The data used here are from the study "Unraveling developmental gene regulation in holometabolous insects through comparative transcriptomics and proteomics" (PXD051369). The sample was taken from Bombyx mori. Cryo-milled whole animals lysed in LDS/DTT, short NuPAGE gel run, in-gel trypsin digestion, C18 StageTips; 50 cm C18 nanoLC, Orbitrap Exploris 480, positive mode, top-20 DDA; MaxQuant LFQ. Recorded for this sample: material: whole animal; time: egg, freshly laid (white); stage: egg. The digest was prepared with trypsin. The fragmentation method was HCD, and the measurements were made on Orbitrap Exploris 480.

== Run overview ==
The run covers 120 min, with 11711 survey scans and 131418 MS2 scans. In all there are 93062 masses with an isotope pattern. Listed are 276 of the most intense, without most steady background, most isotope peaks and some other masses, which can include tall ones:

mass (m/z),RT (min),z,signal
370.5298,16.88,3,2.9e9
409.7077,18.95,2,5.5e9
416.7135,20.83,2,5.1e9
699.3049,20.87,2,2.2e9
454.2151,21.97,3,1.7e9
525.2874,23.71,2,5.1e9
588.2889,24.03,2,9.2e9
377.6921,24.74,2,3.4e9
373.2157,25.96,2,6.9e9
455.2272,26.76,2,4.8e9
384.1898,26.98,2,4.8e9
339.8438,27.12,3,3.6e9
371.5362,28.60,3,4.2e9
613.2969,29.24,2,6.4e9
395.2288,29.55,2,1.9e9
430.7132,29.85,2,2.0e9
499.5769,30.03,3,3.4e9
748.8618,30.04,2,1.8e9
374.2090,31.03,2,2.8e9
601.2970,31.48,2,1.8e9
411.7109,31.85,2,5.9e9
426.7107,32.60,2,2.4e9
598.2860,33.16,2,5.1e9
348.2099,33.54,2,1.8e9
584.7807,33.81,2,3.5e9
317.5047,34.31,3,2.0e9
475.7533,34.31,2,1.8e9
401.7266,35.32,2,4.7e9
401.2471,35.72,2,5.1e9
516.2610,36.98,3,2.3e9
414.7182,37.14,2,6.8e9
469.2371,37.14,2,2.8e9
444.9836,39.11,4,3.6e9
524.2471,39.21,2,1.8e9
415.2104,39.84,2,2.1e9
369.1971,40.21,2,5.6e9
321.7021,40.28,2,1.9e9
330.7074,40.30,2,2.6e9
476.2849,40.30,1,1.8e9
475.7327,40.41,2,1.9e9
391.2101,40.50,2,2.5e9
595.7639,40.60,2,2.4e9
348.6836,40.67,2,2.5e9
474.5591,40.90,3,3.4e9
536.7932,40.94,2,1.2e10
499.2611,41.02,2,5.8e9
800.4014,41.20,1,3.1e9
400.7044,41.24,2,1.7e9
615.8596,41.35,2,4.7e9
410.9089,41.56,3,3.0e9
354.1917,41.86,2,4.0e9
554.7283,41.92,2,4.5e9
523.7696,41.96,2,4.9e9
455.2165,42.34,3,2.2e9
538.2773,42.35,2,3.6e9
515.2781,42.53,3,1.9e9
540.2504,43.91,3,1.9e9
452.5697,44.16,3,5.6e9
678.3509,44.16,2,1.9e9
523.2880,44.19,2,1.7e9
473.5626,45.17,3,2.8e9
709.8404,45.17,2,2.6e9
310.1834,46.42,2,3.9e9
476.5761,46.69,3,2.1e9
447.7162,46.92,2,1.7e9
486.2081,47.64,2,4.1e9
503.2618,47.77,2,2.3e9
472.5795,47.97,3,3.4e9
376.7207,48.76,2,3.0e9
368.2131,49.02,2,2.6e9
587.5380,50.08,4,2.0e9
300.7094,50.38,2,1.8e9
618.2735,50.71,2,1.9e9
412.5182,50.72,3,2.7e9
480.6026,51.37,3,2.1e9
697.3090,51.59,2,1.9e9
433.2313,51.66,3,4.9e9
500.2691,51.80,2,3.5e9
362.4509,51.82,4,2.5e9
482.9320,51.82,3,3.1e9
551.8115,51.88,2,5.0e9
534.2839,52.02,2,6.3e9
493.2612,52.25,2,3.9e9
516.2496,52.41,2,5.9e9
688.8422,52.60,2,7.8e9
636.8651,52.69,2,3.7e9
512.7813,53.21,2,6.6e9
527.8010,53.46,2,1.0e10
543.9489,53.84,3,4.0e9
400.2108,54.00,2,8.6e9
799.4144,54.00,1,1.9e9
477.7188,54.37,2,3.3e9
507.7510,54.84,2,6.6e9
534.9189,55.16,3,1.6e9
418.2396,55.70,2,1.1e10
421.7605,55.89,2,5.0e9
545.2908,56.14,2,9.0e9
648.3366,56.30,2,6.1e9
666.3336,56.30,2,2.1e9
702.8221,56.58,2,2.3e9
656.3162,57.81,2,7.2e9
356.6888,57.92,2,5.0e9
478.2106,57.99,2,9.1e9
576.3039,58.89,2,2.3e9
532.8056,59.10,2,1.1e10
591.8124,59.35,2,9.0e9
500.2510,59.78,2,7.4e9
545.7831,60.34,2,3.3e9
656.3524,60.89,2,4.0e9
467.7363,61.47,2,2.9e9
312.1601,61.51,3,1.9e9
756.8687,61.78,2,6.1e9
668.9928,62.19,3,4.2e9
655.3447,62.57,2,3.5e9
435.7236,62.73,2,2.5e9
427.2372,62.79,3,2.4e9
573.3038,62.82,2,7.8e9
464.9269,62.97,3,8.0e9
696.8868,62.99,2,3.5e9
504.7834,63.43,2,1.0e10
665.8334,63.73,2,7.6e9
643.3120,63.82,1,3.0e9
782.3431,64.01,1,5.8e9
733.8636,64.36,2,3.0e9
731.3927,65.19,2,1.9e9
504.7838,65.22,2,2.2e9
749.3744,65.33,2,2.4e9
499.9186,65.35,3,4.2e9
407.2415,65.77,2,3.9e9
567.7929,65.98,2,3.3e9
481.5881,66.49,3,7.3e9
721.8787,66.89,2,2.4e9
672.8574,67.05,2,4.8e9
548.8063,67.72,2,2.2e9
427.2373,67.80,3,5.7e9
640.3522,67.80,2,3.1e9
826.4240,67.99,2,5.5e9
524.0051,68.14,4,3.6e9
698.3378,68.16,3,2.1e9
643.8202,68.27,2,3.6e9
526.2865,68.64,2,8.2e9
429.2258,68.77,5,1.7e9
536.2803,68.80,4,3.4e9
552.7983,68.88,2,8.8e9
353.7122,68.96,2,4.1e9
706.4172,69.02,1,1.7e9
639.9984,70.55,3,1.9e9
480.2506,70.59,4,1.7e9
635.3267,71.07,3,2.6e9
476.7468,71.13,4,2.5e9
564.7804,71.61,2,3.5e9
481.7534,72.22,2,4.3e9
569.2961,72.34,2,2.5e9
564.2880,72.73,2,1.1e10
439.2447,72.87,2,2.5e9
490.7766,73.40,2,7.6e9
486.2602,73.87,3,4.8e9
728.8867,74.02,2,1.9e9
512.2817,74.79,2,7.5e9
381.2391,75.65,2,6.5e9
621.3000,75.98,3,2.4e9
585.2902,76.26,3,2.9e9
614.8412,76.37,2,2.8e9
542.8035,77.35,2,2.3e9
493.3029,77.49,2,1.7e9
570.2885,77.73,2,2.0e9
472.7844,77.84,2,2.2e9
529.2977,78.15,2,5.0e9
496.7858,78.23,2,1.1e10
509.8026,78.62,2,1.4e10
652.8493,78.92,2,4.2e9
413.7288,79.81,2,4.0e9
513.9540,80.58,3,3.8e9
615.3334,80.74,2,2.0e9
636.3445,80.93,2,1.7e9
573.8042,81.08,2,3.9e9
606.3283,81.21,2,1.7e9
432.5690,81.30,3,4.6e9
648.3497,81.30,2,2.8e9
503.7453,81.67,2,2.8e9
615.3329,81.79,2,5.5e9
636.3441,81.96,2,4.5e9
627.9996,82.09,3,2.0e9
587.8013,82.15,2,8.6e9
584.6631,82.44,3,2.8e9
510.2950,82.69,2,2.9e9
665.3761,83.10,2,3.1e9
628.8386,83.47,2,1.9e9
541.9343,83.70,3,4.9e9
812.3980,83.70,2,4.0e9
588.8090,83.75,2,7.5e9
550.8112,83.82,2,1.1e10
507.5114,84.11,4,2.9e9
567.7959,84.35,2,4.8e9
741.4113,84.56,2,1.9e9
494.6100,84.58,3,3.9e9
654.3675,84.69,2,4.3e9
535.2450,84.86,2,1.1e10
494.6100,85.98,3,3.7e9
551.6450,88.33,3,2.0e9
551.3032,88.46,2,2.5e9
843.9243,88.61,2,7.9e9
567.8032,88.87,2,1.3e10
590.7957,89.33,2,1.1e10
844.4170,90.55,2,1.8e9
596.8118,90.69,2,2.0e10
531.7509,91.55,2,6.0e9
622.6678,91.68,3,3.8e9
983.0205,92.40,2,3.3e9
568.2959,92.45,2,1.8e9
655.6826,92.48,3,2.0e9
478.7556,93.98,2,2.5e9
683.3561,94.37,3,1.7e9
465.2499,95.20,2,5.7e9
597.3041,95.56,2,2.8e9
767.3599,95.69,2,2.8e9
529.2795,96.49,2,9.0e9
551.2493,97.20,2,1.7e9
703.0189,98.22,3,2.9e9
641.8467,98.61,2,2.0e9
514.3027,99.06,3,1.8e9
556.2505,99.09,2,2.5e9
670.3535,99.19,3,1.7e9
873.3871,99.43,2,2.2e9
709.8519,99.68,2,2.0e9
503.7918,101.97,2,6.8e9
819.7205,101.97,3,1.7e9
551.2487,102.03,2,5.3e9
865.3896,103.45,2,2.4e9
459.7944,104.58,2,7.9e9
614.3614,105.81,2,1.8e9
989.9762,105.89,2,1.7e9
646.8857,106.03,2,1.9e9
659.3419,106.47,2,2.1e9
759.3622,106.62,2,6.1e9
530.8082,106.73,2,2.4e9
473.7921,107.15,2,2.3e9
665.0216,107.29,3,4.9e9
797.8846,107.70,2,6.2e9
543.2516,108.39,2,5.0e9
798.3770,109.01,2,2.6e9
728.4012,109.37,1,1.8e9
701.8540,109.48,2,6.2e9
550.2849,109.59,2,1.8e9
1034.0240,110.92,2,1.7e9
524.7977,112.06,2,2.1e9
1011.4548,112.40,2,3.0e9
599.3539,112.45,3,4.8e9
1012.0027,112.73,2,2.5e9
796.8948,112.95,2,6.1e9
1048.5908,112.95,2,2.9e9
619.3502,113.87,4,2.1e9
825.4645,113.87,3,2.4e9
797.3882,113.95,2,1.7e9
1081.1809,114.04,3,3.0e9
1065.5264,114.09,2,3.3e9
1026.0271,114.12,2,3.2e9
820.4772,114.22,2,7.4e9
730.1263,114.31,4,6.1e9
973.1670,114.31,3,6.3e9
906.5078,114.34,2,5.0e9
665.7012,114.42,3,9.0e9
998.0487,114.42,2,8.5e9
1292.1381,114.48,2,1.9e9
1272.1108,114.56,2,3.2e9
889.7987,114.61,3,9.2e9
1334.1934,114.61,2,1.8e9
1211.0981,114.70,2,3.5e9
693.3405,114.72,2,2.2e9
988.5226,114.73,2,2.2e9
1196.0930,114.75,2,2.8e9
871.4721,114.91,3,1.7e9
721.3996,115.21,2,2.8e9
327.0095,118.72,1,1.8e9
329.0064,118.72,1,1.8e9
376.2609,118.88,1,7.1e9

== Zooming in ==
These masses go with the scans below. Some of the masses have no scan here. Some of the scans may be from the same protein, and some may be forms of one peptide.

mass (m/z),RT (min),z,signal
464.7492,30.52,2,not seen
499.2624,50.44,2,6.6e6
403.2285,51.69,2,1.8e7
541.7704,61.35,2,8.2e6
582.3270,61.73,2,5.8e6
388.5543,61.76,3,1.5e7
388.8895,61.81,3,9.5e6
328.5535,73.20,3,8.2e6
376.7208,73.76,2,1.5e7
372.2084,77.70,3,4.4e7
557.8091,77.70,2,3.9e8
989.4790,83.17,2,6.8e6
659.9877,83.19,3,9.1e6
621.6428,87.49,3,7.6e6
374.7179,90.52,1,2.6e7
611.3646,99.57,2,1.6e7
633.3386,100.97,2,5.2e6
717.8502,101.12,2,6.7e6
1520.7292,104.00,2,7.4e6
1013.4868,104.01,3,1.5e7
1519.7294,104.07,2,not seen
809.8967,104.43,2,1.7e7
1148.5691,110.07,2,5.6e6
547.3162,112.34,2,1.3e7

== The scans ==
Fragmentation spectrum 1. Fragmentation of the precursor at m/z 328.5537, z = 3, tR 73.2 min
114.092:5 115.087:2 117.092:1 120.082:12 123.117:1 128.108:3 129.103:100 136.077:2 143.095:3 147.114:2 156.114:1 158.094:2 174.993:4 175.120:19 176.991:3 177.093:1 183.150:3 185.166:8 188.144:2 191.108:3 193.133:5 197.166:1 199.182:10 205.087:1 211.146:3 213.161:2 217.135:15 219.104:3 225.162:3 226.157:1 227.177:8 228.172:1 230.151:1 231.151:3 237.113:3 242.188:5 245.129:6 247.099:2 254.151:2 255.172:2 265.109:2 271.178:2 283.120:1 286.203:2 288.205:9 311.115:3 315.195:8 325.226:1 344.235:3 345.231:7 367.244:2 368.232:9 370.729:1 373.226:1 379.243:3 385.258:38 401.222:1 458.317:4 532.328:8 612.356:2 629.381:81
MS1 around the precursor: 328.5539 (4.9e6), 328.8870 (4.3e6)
Peak annotations:
mz,ion
175.120,y1 +R
288.205,y2 +L
385.258,y3 +P
193.133,y3²⁺
532.328,y4 +F
629.381,y5 +P
315.195,y5²⁺
379.243,y6²⁺ +K
227.177,b2 +LL
158.094,y1-NH3
271.178,y2-NH3
368.232,y3-NH3
612.356,y5-NH3
370.729,y6-NH3²⁺
199.182,a2
183.150,PL-CO internal
211.146,PL internal
217.135,PF-CO internal
226.157,KP internal
242.188,LK internal
245.129,PF internal
373.226,KPF internal
120.082,imm F
Call: LLKPFPLR
Confidence: confident
Lower-ranked matches: -

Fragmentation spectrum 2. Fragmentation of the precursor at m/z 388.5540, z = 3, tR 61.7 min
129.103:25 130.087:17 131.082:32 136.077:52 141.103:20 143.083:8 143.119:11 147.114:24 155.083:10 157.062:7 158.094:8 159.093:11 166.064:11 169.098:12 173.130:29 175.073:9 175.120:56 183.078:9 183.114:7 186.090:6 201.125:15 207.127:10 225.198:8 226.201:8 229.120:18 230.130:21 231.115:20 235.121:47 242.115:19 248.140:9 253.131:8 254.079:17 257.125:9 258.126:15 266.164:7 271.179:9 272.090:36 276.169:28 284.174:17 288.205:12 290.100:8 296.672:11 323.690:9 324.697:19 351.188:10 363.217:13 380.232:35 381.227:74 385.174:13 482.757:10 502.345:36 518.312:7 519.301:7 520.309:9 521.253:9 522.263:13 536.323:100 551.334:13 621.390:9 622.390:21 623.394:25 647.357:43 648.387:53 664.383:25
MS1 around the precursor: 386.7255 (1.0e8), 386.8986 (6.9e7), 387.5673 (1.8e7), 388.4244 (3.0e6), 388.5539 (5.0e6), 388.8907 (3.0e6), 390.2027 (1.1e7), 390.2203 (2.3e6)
Peak annotations:
mz,ion
147.114,y1 +K
284.174,y2 +H
381.227,y3 +P
551.334,y5 +GI
276.169,y5²⁺
648.387,y6 +P
324.697,y6²⁺
229.120,b2 +ID
129.103,y1-H2O
130.087,y1-NH3
266.164,y2-H2O
363.217,y3-H2O
385.174,b4-H2O
201.125,a2
272.090,DSS-H2O internal
290.100,DSS internal
Call: IDSSLPGIPHK
Confidence: confident
Lower-ranked matches: -

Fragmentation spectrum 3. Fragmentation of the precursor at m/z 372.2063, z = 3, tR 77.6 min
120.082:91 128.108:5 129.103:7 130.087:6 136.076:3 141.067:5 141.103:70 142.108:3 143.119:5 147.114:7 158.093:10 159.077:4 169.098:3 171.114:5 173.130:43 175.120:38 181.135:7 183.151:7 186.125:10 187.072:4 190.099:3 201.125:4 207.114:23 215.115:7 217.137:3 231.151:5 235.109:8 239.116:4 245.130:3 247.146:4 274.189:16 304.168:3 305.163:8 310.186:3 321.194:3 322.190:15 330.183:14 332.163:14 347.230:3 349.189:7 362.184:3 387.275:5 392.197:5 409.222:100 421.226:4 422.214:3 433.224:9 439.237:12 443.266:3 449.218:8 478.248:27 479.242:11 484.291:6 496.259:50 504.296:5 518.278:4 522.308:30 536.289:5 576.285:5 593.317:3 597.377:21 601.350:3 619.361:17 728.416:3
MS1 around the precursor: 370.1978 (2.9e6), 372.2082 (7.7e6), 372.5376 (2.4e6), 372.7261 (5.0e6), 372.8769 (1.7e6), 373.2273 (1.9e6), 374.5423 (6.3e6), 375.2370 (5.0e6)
Peak annotations:
mz,ion
147.114,y1 +K
347.230,y3 +TV
484.291,y4 +H
597.377,y5 +L
728.416,y6 +M
201.125,b2 +SI
129.103,y1-H2O
130.087,y1-NH3
173.130,a2
Call: SIADMLHTVK
Confidence: fairly confident
Lower-ranked matches: -

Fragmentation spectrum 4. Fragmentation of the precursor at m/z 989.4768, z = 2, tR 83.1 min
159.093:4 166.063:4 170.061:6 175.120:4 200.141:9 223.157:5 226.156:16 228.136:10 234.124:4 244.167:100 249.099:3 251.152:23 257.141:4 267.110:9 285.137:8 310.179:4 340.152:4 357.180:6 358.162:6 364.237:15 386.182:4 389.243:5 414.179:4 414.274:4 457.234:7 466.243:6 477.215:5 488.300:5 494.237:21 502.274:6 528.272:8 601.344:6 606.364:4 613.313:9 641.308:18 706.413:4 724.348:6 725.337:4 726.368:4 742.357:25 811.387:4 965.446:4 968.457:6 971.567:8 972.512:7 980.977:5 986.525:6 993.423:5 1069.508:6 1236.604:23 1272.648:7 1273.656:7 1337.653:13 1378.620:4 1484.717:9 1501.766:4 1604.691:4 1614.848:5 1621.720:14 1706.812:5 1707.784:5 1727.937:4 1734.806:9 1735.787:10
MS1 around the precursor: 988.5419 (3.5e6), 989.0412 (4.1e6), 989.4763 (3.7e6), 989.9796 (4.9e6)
Peak annotations:
mz,ion
244.167,y2 +PK
414.274,y4 +GI
1236.604,y11
1337.653,y12 +T
1484.717,y13 +F
811.387,y14²⁺ +H
228.136,b2 +NL
357.180,b3 +E
494.237,b4 +H
641.308,b5 +F
742.357,b6 +T
968.457,b8 +PE
1069.508,b9 +T
1621.720,b14
1734.806,b15 +I
226.156,y2-H2O
340.152,b3-NH3
477.215,b4-NH3
724.348,b6-H2O
725.337,b6-NH3
1604.691,b14-NH3
200.141,a2
466.243,a4
613.313,a5
980.977,p-NH3²⁺
249.099,EH-H2O internal
257.141,HF-CO internal
267.110,EH internal
285.137,HF internal
386.182,HFT internal
414.179,EHF internal
Call: NLEHFTPETYSNMGIPK
Confidence: confident
Lower-ranked matches: -

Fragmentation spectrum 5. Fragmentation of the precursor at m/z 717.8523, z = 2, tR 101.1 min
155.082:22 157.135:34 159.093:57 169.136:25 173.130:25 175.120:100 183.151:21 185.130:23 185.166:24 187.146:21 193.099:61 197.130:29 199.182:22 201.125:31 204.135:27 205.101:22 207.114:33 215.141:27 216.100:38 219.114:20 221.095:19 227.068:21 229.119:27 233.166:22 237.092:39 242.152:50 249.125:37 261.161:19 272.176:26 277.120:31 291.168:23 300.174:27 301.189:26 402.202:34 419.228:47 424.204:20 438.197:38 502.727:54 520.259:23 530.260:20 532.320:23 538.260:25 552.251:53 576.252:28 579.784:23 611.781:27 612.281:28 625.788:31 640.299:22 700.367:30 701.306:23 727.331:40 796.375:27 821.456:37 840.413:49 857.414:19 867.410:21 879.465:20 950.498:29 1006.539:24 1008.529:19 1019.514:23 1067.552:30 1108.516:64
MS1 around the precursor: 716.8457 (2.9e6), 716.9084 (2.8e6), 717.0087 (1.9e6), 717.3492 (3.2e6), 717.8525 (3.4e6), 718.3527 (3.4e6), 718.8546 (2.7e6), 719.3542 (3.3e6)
Peak annotations:
mz,ion
204.135,y2 +GK
640.299,y6
727.331,y7 +S
840.413,y8 +L
1067.552,y11 +GGI
221.095,b2 +GY
193.099,a2
Call: GYFGGILSSSDFGK
Confidence: fairly confident
Lower-ranked matches: -

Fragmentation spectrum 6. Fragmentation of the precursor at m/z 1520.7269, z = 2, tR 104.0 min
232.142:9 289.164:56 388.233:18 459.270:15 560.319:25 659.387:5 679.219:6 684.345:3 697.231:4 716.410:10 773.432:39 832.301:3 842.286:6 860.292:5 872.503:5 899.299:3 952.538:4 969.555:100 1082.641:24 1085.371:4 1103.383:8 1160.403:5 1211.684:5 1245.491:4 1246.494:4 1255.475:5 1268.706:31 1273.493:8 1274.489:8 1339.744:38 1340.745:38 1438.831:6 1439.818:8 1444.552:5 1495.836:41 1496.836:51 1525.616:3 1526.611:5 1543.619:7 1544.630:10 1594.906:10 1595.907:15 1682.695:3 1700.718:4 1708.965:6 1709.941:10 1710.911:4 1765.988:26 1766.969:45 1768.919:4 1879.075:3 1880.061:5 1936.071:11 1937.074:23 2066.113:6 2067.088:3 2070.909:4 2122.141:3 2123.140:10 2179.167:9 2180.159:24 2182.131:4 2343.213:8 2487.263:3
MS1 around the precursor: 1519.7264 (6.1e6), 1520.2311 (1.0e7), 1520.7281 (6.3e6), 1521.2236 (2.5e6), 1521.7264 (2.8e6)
Peak annotations:
mz,ion
232.142,y2 +GR
289.164,y3 +G
388.233,y4 +V
459.270,y5 +A
560.319,y6 +T
659.387,y7 +V
716.410,y8 +G
773.432,y9 +G
872.503,y10 +V
969.555,y11 +P
1082.641,y12 +L
1211.684,y13 +E
1268.706,y14 +G
1339.744,y15 +A
1495.836,y17 +GV
1594.906,y18 +V
1709.941,y19 +N[Deamidated]
1766.969,y20 +G
1937.074,y22 +GI
2066.113,y23 +E
2123.140,y24 +G
2180.159,y25 +G
2343.213,y26 +Y
2487.263,y28 +GS
697.231,b7
860.292,b8 +Y
1103.383,b11 +GGE
1160.403,b12 +G
1273.493,b13 +I
2070.909,b22
952.538,y11-NH3
679.219,b7-H2O
842.286,b8-H2O
899.299,b9-H2O
1085.371,b11-H2O
1255.475,b13-H2O
1526.611,b16-H2O
1682.695,b18-H2O
832.301,a8
1245.491,a13
1246.494,a13 M+1
1274.489,b13 M+1
1340.745,y15 M+1
1496.836,y17 M+1
1595.907,y18 M+1
Call: YGDGC[Carbamidomethyl]GSYGGEGIGN[Deamidated]VGVAGELPVGGVTAVGGR selected as M+1
Confidence: tentative
Lower-ranked matches: YGDGC[Carbamidomethyl]GSYGGEGIGNVGVAGELPVGGVTAVGGR selected as M+2 (doubtful)

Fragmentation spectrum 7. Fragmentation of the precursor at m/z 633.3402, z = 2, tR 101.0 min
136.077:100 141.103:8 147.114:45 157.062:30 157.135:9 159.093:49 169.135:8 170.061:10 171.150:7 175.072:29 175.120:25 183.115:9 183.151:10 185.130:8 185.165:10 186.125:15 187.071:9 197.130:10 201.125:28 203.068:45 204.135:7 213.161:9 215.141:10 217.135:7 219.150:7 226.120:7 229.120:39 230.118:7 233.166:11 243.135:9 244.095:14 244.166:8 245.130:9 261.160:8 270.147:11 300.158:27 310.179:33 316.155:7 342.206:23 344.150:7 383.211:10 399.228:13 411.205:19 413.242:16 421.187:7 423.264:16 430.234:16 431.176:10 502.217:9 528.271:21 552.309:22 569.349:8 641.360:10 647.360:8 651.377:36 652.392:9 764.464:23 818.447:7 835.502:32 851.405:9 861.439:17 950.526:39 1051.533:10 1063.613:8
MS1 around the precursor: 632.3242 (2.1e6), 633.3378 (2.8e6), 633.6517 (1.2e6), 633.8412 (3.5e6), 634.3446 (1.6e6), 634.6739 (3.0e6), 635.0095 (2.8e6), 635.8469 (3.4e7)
Peak annotations:
mz,ion
147.114,y1 +K
310.179,y2 +Y
423.264,y3 +I
552.309,y4 +E
651.377,y5 +V
764.464,y6 +I
835.502,y7 +A
950.526,y8 +D
1063.613,y9 +L
203.068,b2 +SD
316.155,b3 +L
431.176,b4 +D
502.217,b5 +A
175.072,a2
157.135,AI-CO internal
185.130,AI internal
185.165,IV-CO internal
201.125,DL-CO internal
213.161,IV internal
215.141,EI-CO internal
229.120,DL internal
243.135,EI internal
300.158,LDA internal
342.206,IVE internal
344.150,DLD internal
399.228,DAIV internal
413.242,LDAI internal
136.077,imm Y
Call: SDLDAIVEIYK
Confidence: confident
Lower-ranked matches: -

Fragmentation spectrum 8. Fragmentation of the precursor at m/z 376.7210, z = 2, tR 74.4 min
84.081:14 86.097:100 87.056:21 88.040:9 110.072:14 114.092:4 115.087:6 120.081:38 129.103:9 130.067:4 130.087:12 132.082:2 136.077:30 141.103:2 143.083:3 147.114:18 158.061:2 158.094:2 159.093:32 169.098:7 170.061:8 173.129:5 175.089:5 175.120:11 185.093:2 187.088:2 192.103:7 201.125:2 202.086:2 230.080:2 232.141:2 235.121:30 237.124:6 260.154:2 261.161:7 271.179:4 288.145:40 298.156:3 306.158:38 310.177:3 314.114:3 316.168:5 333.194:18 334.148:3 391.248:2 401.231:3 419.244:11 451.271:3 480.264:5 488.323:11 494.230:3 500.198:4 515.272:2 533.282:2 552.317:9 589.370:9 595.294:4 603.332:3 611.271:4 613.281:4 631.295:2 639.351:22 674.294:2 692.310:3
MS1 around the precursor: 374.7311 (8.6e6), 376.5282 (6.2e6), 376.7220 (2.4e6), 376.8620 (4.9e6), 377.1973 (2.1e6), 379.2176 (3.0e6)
Peak annotations: none made
Call: no confident match

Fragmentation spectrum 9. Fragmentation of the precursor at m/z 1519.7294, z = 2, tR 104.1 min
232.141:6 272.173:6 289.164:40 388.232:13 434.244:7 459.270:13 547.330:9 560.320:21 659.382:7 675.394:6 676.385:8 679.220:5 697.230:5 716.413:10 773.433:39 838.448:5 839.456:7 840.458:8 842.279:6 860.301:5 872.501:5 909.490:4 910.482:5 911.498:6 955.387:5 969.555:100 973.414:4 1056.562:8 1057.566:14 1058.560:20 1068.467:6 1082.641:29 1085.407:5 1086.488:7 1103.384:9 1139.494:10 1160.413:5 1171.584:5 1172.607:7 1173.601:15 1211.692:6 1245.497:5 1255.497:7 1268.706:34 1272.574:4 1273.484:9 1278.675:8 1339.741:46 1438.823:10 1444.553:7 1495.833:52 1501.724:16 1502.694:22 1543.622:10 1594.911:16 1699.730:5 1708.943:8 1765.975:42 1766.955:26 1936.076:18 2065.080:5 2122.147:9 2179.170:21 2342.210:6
Peak annotations:
mz,ion
232.141,y2 +GR
289.164,y3 +G
388.232,y4 +V
459.270,y5 +A
560.320,y6 +T
659.382,y7 +V
716.413,y8 +G
773.433,y9 +G
872.501,y10 +V
969.555,y11 +P
1082.641,y12 +L
1211.692,y13 +E
1268.706,y14 +G
1339.741,y15 +A
1438.823,y16 +V
1495.833,y17 +G
1594.911,y18 +V
1708.943,y19 +N
1765.975,y20 +G
1936.076,y22 +GI
2122.147,y24 +GE
2179.170,y25 +G
2342.210,y26 +Y
697.230,b7
860.301,b8 +Y
1103.384,b11 +GGE
1160.413,b12 +G
1273.484,b13 +I
1444.553,b15 +GN
1543.622,b16 +V
1699.730,b18 +GV
679.220,b7-H2O
842.279,b8-H2O
1255.497,b13-H2O
1245.497,a13
Call: YGDGC[Carbamidomethyl]GSYGGEGIGNVGVAGELPVGGVTAVGGR
Confidence: confident
Lower-ranked matches: -

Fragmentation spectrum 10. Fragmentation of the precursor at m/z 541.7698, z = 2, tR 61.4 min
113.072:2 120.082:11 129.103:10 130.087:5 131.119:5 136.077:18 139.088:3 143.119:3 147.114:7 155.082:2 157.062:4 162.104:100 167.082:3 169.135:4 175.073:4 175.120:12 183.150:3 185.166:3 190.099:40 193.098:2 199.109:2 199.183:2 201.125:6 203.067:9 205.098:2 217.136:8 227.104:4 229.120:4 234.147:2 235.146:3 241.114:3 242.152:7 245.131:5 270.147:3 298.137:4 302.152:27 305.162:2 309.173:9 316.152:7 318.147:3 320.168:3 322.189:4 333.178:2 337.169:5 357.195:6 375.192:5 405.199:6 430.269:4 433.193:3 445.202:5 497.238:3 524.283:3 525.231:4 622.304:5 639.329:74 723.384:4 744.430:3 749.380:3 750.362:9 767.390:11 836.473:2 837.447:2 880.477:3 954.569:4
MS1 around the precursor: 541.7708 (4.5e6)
Peak annotations:
mz,ion
175.120,y1 +R
322.189,y2 +F
639.329,y5 +PGY
320.168,y5²⁺
767.390,y6 +Q
880.477,y7 +I
203.067,b2 +SD
316.152,b3 +I
305.162,y2-NH3
622.304,y5-NH3
750.362,y6-NH3
175.073,a2
318.147,PGY internal
120.082,imm F
136.077,imm Y
Call: SDIQPGYFR
Confidence: confident
Lower-ranked matches: -

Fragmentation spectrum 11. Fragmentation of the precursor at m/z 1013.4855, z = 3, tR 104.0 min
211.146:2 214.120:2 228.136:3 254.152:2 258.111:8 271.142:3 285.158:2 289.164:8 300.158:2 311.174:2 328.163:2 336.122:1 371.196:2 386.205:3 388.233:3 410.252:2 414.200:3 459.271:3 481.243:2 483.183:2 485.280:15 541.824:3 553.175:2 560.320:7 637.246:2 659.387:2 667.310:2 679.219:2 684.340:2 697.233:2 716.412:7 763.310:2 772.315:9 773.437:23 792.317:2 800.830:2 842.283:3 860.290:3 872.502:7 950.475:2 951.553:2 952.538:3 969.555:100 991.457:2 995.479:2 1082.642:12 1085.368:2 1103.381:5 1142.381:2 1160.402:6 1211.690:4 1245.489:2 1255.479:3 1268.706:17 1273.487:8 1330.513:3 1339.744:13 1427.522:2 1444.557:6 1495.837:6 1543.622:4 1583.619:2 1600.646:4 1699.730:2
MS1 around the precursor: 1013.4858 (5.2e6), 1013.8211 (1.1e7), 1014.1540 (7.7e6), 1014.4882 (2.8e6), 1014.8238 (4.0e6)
Same neutral mass as scan 9, at another charge and at about the same time. Shared peaks include scan 9's y9, y10, y11, y12, y13, y14, y15 and y17.
Peak annotations:
mz,ion
289.164,y3 +GGR
388.233,y4 +V
459.271,y5 +A
560.320,y6 +T
659.387,y7 +V
716.412,y8 +G
773.437,y9 +G
872.502,y10 +V
969.555,y11 +P
485.280,y11²⁺
1082.642,y12 +L
541.824,y12²⁺
1211.690,y13 +E
1268.706,y14 +G
1339.744,y15 +A
1495.837,y17 +GV
336.122,b3 +YGD
553.175,b5 +GC[Carbamidomethyl]
697.233,b7 +GS
860.290,b8 +Y
1103.381,b11 +GGE
1160.402,b12 +G
1273.487,b13 +I
1330.513,b14 +G
1444.557,b15 +N
1543.622,b16 +V
1600.646,b17 +G
1699.730,b18 +V
951.553,y11-H2O
952.538,y11-NH3
679.219,b7-H2O
842.283,b8-H2O
1085.368,b11-H2O
1255.479,b13-H2O
1427.522,b15-NH3
1583.619,b17-NH3
1245.489,a13
211.146,LP internal
214.120,NV internal
228.136,GIG internal
254.152,PVG internal
258.111,AGE internal
271.142,GNV internal
285.158,IGN internal
300.158,EGI internal
311.174,PVGG internal
328.163,GNVG internal
371.196,AGEL internal
Call: YGDGC[Carbamidomethyl]GSYGGEGIGNVGVAGELPVGGVTAVGGR
Confidence: confident
Lower-ranked matches: -

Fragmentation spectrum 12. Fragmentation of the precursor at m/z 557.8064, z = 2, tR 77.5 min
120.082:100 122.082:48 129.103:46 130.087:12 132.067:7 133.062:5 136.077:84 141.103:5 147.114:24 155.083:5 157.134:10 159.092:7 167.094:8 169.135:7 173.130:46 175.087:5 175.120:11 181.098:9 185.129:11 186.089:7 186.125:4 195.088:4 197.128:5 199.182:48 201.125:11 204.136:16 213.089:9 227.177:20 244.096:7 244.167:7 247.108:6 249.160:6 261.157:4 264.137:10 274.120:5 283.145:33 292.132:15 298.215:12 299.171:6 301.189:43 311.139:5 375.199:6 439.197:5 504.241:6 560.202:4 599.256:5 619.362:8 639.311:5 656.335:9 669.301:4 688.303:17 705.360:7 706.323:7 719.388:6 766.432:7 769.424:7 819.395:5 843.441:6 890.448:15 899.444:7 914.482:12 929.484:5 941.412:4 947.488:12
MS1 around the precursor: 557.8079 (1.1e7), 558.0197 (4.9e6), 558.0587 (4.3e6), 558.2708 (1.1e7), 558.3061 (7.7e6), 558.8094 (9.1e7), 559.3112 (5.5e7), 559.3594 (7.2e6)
Peak annotations:
mz,ion
147.114,y1 +K
843.441,y7
914.482,y8 +A
201.125,b2 +SI
129.103,y1-H2O
130.087,y1-NH3
173.130,a2
244.167,a3
Call: SIADMLHTVK
Confidence: fairly confident
Lower-ranked matches: -

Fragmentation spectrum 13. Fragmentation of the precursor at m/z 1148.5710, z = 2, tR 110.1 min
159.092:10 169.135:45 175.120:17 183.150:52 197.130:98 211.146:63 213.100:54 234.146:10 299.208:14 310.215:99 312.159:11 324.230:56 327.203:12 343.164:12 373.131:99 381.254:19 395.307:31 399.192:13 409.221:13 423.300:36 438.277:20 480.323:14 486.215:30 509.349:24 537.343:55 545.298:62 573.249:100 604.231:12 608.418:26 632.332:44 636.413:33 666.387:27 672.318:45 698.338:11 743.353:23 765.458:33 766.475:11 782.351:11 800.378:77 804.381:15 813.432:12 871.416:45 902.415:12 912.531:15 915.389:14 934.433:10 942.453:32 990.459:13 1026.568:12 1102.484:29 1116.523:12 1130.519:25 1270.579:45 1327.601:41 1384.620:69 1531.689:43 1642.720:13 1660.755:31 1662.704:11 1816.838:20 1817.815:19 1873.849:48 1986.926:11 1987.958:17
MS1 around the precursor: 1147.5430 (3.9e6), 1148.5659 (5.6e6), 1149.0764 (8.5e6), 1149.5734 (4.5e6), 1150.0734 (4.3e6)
Peak annotations:
mz,ion
213.100,y2 +GH
373.131,y3 +C[Carbamidomethyl]
486.215,y4 +I
573.249,y5 +S
672.318,y6 +V
743.353,y7 +A
800.378,y8 +G
871.416,y9 +A
942.453,y10 +A
1102.484,y11 +C[Carbamidomethyl]
1270.579,y13 +PA
1327.601,y14 +G
1384.620,y15 +G
1531.689,y16 +F
1816.838,y19 +GVE
1873.849,y20 +G
1986.926,y21 +I
197.130,b2 +VP
310.215,b3 +I
423.300,b4 +I
480.323,b5 +G
537.343,b6 +G
636.413,b7 +V
765.458,b8 +E
912.531,b9 +F
1026.568,b11 +GG
1642.720,y17-H2O
169.135,a2
395.307,a4
509.349,a6
608.418,a7
183.150,PI-CO internal
211.146,PI internal
324.230,PII internal
327.203,IGGV internal
343.164,GGVE internal
381.254,PIIG internal
438.277,PIIGG internal
Call: VPIIGGVEFGGPAC[Carbamidomethyl]AAGAVSIC[Carbamidomethyl]GH
Confidence: confident
Lower-ranked matches: -

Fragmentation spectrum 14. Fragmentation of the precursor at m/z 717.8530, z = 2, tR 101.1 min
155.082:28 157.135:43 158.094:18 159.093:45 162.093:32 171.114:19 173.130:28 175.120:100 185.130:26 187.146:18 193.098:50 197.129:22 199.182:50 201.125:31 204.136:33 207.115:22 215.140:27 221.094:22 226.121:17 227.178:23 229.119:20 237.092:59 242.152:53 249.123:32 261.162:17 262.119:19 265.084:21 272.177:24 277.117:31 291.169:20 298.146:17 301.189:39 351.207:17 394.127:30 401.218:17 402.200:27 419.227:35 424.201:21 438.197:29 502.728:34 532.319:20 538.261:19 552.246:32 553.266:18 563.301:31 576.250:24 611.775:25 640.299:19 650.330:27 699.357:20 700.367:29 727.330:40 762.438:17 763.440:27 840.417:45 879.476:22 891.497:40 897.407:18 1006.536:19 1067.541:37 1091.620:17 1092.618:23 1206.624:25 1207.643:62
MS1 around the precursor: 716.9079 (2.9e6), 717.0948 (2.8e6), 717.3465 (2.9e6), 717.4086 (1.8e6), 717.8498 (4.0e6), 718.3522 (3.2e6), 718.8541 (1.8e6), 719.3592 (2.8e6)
Same precursor as scan 5 and at about the same time. Recurring here: scan 5's b2, y2, y6, y7, y8 and y11.
Peak annotations:
mz,ion
204.136,y2 +GK
351.207,y3 +F
553.266,y5 +SD
640.299,y6 +S
727.330,y7 +S
840.417,y8 +L
1067.541,y11 +GGI
221.094,b2 +GY
193.098,a2
Call: GYFGGILSSSDFGK
Confidence: fairly confident
Lower-ranked matches: -

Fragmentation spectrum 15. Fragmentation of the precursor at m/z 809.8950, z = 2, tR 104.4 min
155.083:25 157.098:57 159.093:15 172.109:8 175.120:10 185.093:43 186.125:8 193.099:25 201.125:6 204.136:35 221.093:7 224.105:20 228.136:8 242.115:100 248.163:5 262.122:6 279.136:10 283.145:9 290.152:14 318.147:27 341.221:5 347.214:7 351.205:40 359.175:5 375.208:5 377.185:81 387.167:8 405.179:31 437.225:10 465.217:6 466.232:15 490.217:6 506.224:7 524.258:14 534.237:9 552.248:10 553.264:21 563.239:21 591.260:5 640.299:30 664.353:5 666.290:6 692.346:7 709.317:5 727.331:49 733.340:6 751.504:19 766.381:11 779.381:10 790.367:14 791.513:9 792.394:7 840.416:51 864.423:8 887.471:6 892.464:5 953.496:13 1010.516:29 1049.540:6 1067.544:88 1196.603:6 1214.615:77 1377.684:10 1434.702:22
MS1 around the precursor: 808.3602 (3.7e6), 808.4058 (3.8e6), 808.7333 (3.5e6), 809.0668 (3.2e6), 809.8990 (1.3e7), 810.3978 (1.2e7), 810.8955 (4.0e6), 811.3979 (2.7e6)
Relative to scan 14, the neutral mass is about 184.08 Da heavier. The peaks in common include scan 14's y2, y3, y5, y6, y7, y8 and y11. Moved by the same mass: scan 14's b2 to 405.179 (b4 here).
Peak annotations:
mz,ion
204.136,y2 +GK
351.205,y3 +F
466.232,y4 +D
553.264,y5 +S
640.299,y6 +S
727.331,y7 +S
840.416,y8 +L
953.496,y9 +I
1010.516,y10 +G
1067.544,y11 +G
1214.615,y12 +F
1377.684,y13 +Y
1434.702,y14 +G
766.381,y15²⁺ +P
185.093,b2 +SP
242.115,b3 +G
405.179,b4 +Y
552.248,b5 +F
666.290,b7 +GG
779.381,b8 +I
892.464,b9 +L
186.125,y2-H2O
709.317,y7-H2O
1049.540,y11-H2O
1196.603,y12-H2O
224.105,b3-H2O
387.167,b4-H2O
534.237,b5-H2O
591.260,b6-H2O
157.098,a2
377.185,a4
155.083,PG internal
193.099,GY-CO internal
201.125,LS internal
221.093,GY internal
228.136,GGI internal
262.122,FGG internal
318.147,PGY internal
341.221,GGIL internal
375.208,FGGI internal
465.217,PGYF internal
Call: SPGYFGGILSSSDFGK
Confidence: confident
Lower-ranked matches: -

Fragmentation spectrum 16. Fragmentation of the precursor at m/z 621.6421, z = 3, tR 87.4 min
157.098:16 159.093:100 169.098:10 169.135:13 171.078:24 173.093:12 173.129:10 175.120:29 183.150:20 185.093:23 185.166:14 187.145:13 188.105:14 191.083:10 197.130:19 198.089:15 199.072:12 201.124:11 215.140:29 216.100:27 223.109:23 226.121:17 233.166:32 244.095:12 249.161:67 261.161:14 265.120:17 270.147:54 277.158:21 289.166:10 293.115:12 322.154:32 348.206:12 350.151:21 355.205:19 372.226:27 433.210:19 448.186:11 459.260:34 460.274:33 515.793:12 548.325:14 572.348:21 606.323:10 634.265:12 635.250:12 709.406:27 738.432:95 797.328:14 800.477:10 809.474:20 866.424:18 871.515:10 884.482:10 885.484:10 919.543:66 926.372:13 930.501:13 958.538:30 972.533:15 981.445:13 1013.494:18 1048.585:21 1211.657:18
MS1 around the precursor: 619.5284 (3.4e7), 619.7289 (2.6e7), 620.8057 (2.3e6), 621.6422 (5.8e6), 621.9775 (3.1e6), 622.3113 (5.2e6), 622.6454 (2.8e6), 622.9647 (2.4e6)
Peak annotations:
mz,ion
372.226,y3 +PQK
459.260,y4 +S
572.348,y5 +I
709.406,y6 +H
355.205,y6²⁺
919.543,y8 +PL
460.274,y8²⁺
1048.585,y9 +E
1211.657,y10 +Y
606.323,y10²⁺
216.100,b2 +QS
515.793,y9-H2O²⁺
198.089,b2-H2O
199.072,b2-NH3
448.186,b4-H2O
634.265,b5-H2O
635.250,b5-NH3
797.328,b6-H2O
926.372,b7-H2O
188.105,a2
348.206,PLH internal
548.325,PLHIS internal
159.093,imm W
Call: QSSYWYEPLHISPQK
Confidence: confident
Lower-ranked matches: -

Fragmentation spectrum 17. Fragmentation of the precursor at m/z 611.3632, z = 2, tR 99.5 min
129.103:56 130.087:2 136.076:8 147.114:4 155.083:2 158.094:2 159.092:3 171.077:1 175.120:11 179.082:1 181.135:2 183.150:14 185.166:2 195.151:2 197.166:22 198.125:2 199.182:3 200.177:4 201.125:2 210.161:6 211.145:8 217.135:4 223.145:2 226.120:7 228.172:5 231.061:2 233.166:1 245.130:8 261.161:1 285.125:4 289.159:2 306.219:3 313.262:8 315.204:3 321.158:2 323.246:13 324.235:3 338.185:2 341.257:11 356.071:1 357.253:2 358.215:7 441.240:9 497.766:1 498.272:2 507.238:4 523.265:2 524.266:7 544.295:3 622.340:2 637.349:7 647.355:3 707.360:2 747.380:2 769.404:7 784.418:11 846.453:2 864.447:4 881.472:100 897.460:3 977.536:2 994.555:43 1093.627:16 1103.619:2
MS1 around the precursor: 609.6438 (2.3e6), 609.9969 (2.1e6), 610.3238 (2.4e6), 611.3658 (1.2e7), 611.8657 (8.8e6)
Peak annotations:
mz,ion
175.120,y1 +R
338.185,y2 +Y
524.266,y3 +W
637.349,y4 +I
784.418,y5 +F
881.472,y6 +P
441.240,y6²⁺
994.555,y7 +L
1093.627,y8 +V
228.172,b2 +KV
341.257,b3 +L
158.094,y1-NH3
321.158,y2-NH3
507.238,y3-NH3
864.447,y6-NH3
977.536,y7-NH3
210.161,b2-H2O
211.145,b2-NH3
323.246,b3-H2O
200.177,a2
313.262,a3
217.135,PF-CO internal
233.166,FI-CO internal
245.130,PF internal
261.161,FI internal
358.215,LPF internal
544.295,PFIW internal
707.360,PFIWY internal
136.076,imm Y
159.092,imm W
Call: KVLPFIWYR
Confidence: confident
Lower-ranked matches: -

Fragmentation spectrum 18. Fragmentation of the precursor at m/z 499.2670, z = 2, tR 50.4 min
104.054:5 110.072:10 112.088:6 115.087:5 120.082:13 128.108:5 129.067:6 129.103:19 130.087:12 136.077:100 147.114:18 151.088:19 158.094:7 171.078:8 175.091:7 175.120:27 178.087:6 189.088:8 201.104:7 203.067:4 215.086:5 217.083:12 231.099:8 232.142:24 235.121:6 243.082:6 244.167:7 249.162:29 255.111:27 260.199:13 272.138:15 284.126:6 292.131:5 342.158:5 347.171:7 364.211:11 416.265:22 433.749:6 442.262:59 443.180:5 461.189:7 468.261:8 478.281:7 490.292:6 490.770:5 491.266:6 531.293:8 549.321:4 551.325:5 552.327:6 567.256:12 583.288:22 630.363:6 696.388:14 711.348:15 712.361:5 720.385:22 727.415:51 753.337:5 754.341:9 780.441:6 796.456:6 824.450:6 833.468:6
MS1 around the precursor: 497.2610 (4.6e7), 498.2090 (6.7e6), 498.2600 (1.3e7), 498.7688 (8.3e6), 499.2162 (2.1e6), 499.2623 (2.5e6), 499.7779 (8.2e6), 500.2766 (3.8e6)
Peak annotations:
mz,ion
147.114,y1 +K
260.199,y2 +I
490.292,y4 +TE
720.385,y6 +TE
833.468,y7 +L
129.103,y1-H2O
130.087,y1-NH3
249.162,a2
461.189,TETE internal
136.077,imm Y
Call: YLTETEIK selected as M+1
Confidence: leaning
Lower-ranked matches: -

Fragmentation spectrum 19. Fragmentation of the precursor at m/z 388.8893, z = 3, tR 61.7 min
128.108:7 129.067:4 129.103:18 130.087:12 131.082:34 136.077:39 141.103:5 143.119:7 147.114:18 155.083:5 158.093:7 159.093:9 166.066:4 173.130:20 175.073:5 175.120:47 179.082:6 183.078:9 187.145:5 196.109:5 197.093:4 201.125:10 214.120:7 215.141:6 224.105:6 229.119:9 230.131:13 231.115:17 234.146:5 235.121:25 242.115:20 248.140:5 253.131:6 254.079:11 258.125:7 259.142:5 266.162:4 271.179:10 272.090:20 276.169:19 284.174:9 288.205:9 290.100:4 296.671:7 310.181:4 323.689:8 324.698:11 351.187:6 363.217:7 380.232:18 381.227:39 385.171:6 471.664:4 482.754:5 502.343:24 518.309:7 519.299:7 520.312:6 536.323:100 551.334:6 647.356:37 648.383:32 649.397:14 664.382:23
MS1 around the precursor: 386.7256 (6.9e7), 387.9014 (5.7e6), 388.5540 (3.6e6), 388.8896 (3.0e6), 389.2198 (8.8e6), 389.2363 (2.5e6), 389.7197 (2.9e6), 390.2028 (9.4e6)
Peak annotations:
mz,ion
147.114,y1 +K
284.174,y2 +H
381.227,y3 +P
551.334,y5 +GI
276.169,y5²⁺
648.383,y6 +P
324.698,y6²⁺
229.119,b2 +ID
129.103,y1-H2O
130.087,y1-NH3
266.162,y2-H2O
363.217,y3-H2O
385.171,b4-H2O
201.125,a2
Call: IDSSLPGIPHK selected as M+1
Confidence: confident
Lower-ranked matches: -

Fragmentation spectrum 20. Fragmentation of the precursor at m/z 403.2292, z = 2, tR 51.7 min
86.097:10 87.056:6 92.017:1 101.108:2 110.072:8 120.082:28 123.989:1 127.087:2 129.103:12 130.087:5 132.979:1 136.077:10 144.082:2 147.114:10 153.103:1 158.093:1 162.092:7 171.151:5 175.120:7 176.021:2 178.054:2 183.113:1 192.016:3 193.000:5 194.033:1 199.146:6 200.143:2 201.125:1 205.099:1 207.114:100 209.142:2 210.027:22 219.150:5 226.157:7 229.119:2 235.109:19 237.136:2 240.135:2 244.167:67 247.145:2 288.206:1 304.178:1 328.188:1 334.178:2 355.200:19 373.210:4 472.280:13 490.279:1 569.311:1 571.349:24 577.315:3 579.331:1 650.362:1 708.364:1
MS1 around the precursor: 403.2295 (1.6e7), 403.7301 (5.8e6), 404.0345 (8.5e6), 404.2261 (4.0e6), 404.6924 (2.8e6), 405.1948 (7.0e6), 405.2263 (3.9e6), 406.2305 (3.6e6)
Peak annotations:
mz,ion
147.114,y1 +K
244.167,y2 +P
373.210,y3 +E
472.280,y4 +V
571.349,y5 +V
235.109,b2 +SF
334.178,b3 +V
129.103,y1-H2O
130.087,y1-NH3
226.157,y2-H2O
355.200,y3-H2O
207.114,a2
171.151,VV-CO internal
199.146,VV internal
201.125,VE-CO internal
219.150,FV-CO internal
229.119,VE internal
247.145,FV internal
328.188,VVE internal
101.108,imm K
120.082,imm F
Call: SFVVEPK
Confidence: confident
Lower-ranked matches: -

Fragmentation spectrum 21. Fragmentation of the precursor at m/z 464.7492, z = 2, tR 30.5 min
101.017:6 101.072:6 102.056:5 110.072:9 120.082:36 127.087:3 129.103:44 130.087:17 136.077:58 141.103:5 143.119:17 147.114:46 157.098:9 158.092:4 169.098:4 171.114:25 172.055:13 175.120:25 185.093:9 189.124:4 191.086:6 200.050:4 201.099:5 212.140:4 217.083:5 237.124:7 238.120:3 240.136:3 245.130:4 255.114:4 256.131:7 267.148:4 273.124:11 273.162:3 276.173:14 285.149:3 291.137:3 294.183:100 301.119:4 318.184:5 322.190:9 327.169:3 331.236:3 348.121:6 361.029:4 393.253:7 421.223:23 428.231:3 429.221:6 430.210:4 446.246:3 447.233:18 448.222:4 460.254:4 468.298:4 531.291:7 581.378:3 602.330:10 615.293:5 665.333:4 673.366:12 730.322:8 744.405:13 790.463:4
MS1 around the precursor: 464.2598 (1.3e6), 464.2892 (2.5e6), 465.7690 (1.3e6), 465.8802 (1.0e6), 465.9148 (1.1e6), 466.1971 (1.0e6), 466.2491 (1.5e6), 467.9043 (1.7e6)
Peak annotations:
mz,ion
175.120,y1 +R
460.254,y4 +AVD
531.291,y5 +A
602.330,y6 +A
673.366,y7 +A
744.405,y8 +A
185.093,b2 +SP
256.131,b3 +A
327.169,b4 +A
158.092,y1-NH3
273.124,y2-NH3
238.120,b3-H2O
157.098,a2
Call: SPAAAAAVDR
Confidence: confident
Lower-ranked matches: -

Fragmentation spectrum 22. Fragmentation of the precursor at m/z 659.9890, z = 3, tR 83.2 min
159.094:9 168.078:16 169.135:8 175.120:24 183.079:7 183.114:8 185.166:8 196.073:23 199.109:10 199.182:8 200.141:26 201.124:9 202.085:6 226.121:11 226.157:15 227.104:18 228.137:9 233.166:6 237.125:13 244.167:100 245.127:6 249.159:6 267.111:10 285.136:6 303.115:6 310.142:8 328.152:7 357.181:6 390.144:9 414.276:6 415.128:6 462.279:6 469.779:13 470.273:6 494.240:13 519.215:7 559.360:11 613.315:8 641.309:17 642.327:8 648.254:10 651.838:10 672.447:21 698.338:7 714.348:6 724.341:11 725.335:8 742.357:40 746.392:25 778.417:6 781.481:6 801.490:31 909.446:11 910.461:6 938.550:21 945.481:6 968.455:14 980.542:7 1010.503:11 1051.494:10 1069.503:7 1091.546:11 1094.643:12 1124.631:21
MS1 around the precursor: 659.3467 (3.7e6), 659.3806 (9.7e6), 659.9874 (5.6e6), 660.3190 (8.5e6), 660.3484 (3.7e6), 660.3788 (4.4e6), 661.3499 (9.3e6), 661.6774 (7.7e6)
The same neutral mass as scan 4, at another charge and at about the same time. Shared peaks include that scan's b3, b4, b5, b6, b8, b9, y2 and y4.
Peak annotations:
mz,ion
244.167,y2 +PK
414.276,y4 +GI
746.392,y7 +SNM
1010.503,y9 +TY
228.137,b2 +NL
357.181,b3 +E
494.240,b4 +H
641.309,b5 +F
742.357,b6 +T
968.455,b8 +PE
1069.503,b9 +T
226.157,y2-H2O
642.327,y6-NH3
724.341,b6-H2O
725.335,b6-NH3
1051.494,b9-H2O
200.141,a2
613.315,a5
303.115,NMG internal
310.142,TPE-H2O internal
328.152,TPE internal
390.144,SNMG internal
Call: NLEHFTPETYSNMGIPK
Confidence: confident
Lower-ranked matches: -

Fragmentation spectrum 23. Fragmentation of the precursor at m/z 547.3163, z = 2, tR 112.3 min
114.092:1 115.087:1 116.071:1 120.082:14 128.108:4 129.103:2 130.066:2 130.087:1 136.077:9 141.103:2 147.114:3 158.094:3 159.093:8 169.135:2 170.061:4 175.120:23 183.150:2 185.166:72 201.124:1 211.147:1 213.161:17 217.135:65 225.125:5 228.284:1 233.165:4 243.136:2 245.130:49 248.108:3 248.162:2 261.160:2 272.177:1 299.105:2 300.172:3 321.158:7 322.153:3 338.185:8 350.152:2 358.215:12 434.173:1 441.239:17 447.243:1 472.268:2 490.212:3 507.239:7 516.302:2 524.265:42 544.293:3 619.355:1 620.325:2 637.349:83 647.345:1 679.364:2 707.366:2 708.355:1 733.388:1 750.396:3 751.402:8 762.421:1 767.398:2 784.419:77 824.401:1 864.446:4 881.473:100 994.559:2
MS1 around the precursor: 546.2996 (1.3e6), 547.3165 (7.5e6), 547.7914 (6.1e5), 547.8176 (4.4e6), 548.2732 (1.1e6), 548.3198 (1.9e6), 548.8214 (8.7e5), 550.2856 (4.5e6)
Against scan 17, this peptide measures about 128.09 Da lighter. Recurring here: that scan's y1, y2, y3, y4, y5, y6, y6²⁺ and y7. Shifted by that mass: scan 17's b3 to 213.161 (b2 here).
Peak annotations:
mz,ion
175.120,y1 +R
338.185,y2 +Y
524.265,y3 +W
637.349,y4 +I
784.419,y5 +F
881.473,y6 +P
441.239,y6²⁺
994.559,y7 +L
213.161,b2 +VL
158.094,y1-NH3
321.158,y2-NH3
507.239,y3-NH3
620.325,y4-NH3
767.398,y5-NH3
864.446,y6-NH3
185.166,a2
183.150,LP-CO internal
211.147,LP internal
217.135,PF-CO internal
233.165,FI-CO internal
245.130,PF internal
261.160,FI internal
272.177,IW-CO internal
300.172,IW internal
350.152,WY internal
358.215,LPF internal
447.243,FIW internal
544.293,PFIW internal
120.082,imm F
136.077,imm Y
159.093,imm W
Call: VLPFIWYR
Confidence: confident
Lower-ranked matches: -

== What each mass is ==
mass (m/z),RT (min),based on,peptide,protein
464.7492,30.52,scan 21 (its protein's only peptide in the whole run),SPAAAAAVDR,Tubulin polymerization-promoting protein homolog (A0A8R1WNF3) (rests on one peptide)
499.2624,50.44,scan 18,YLTETEIK selected as M+1 (uncertain),"Uncharacterized protein (A0A8R1WLT4), if the peptide is right"
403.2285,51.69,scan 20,SFVVEPK,VMP30.1
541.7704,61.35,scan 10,SDIQPGYFR,Uncharacterized protein (A0A8R1WLT4)
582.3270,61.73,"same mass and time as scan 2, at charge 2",IDSSLPGIPHK,Uncharacterized protein (A0A8R1WLT4)
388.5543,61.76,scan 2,IDSSLPGIPHK,Uncharacterized protein (A0A8R1WLT4)
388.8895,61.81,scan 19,IDSSLPGIPHK selected as M+1,Uncharacterized protein (A0A8R1WLT4)
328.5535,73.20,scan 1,LLKPFPLR,Uncharacterized protein (A0A8R1WLT4)
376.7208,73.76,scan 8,unassigned,-
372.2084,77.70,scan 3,SIADMLHTVK,Uncharacterized protein (A0A8R1WLT4)
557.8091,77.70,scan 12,SIADMLHTVK,Uncharacterized protein (A0A8R1WLT4)
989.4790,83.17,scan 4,NLEHFTPETYSNMGIPK,VMP30.1
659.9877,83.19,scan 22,NLEHFTPETYSNMGIPK,VMP30.1
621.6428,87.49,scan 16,QSSYWYEPLHISPQK,Uncharacterized protein (A0A8R1WLT4)
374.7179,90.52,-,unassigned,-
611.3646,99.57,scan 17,KVLPFIWYR,VMP30.1
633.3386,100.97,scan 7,SDLDAIVEIYK,Uncharacterized protein (A0A8R1WLT4)
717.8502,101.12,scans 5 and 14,GYFGGILSSSDFGK,Uncharacterized protein (A0A8R1WLT4)
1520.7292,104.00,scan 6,YGDGC[Carbamidomethyl]GSYGGEGIGN[Deamidated]VGVAGELPVGGVTAVGGR selected as M+1 (uncertain),BmCho-8
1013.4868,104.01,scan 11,YGDGC[Carbamidomethyl]GSYGGEGIGNVGVAGELPVGGVTAVGGR,BmCho-8
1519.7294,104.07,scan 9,YGDGC[Carbamidomethyl]GSYGGEGIGNVGVAGELPVGGVTAVGGR,BmCho-8
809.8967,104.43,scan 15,SPGYFGGILSSSDFGK,Uncharacterized protein (A0A8R1WLT4)
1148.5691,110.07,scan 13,VPIIGGVEFGGPAC[Carbamidomethyl]AAGAVSIC[Carbamidomethyl]GH,BmCho-8
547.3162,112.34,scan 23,VLPFIWYR,VMP30.1

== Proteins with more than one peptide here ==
- Scans 1, 2, 3, 5, 7, 10, 12, 14, 15, 16 and 19: 8 peptides of Uncharacterized protein (A0A8R1WLT4). These scans cover residues 100-110, 136-145, 147-157, 193-207, 230-245, 403-410 and 456-464 of its 485 residues. Scan 18 may belong here too.
- Scans 4, 17, 20, 22 and 23: 4 peptides of VMP30.1 (VMP30.1, I0E0A1). These scans cover residues 46-52 and 84-109 of its 266 residues.
- Scans 6, 9, 11 and 13: 2 peptides of Chorion class A (BmCho-8, A0A0K2S2W7). These scans cover residues 68-124 of its 136 residues.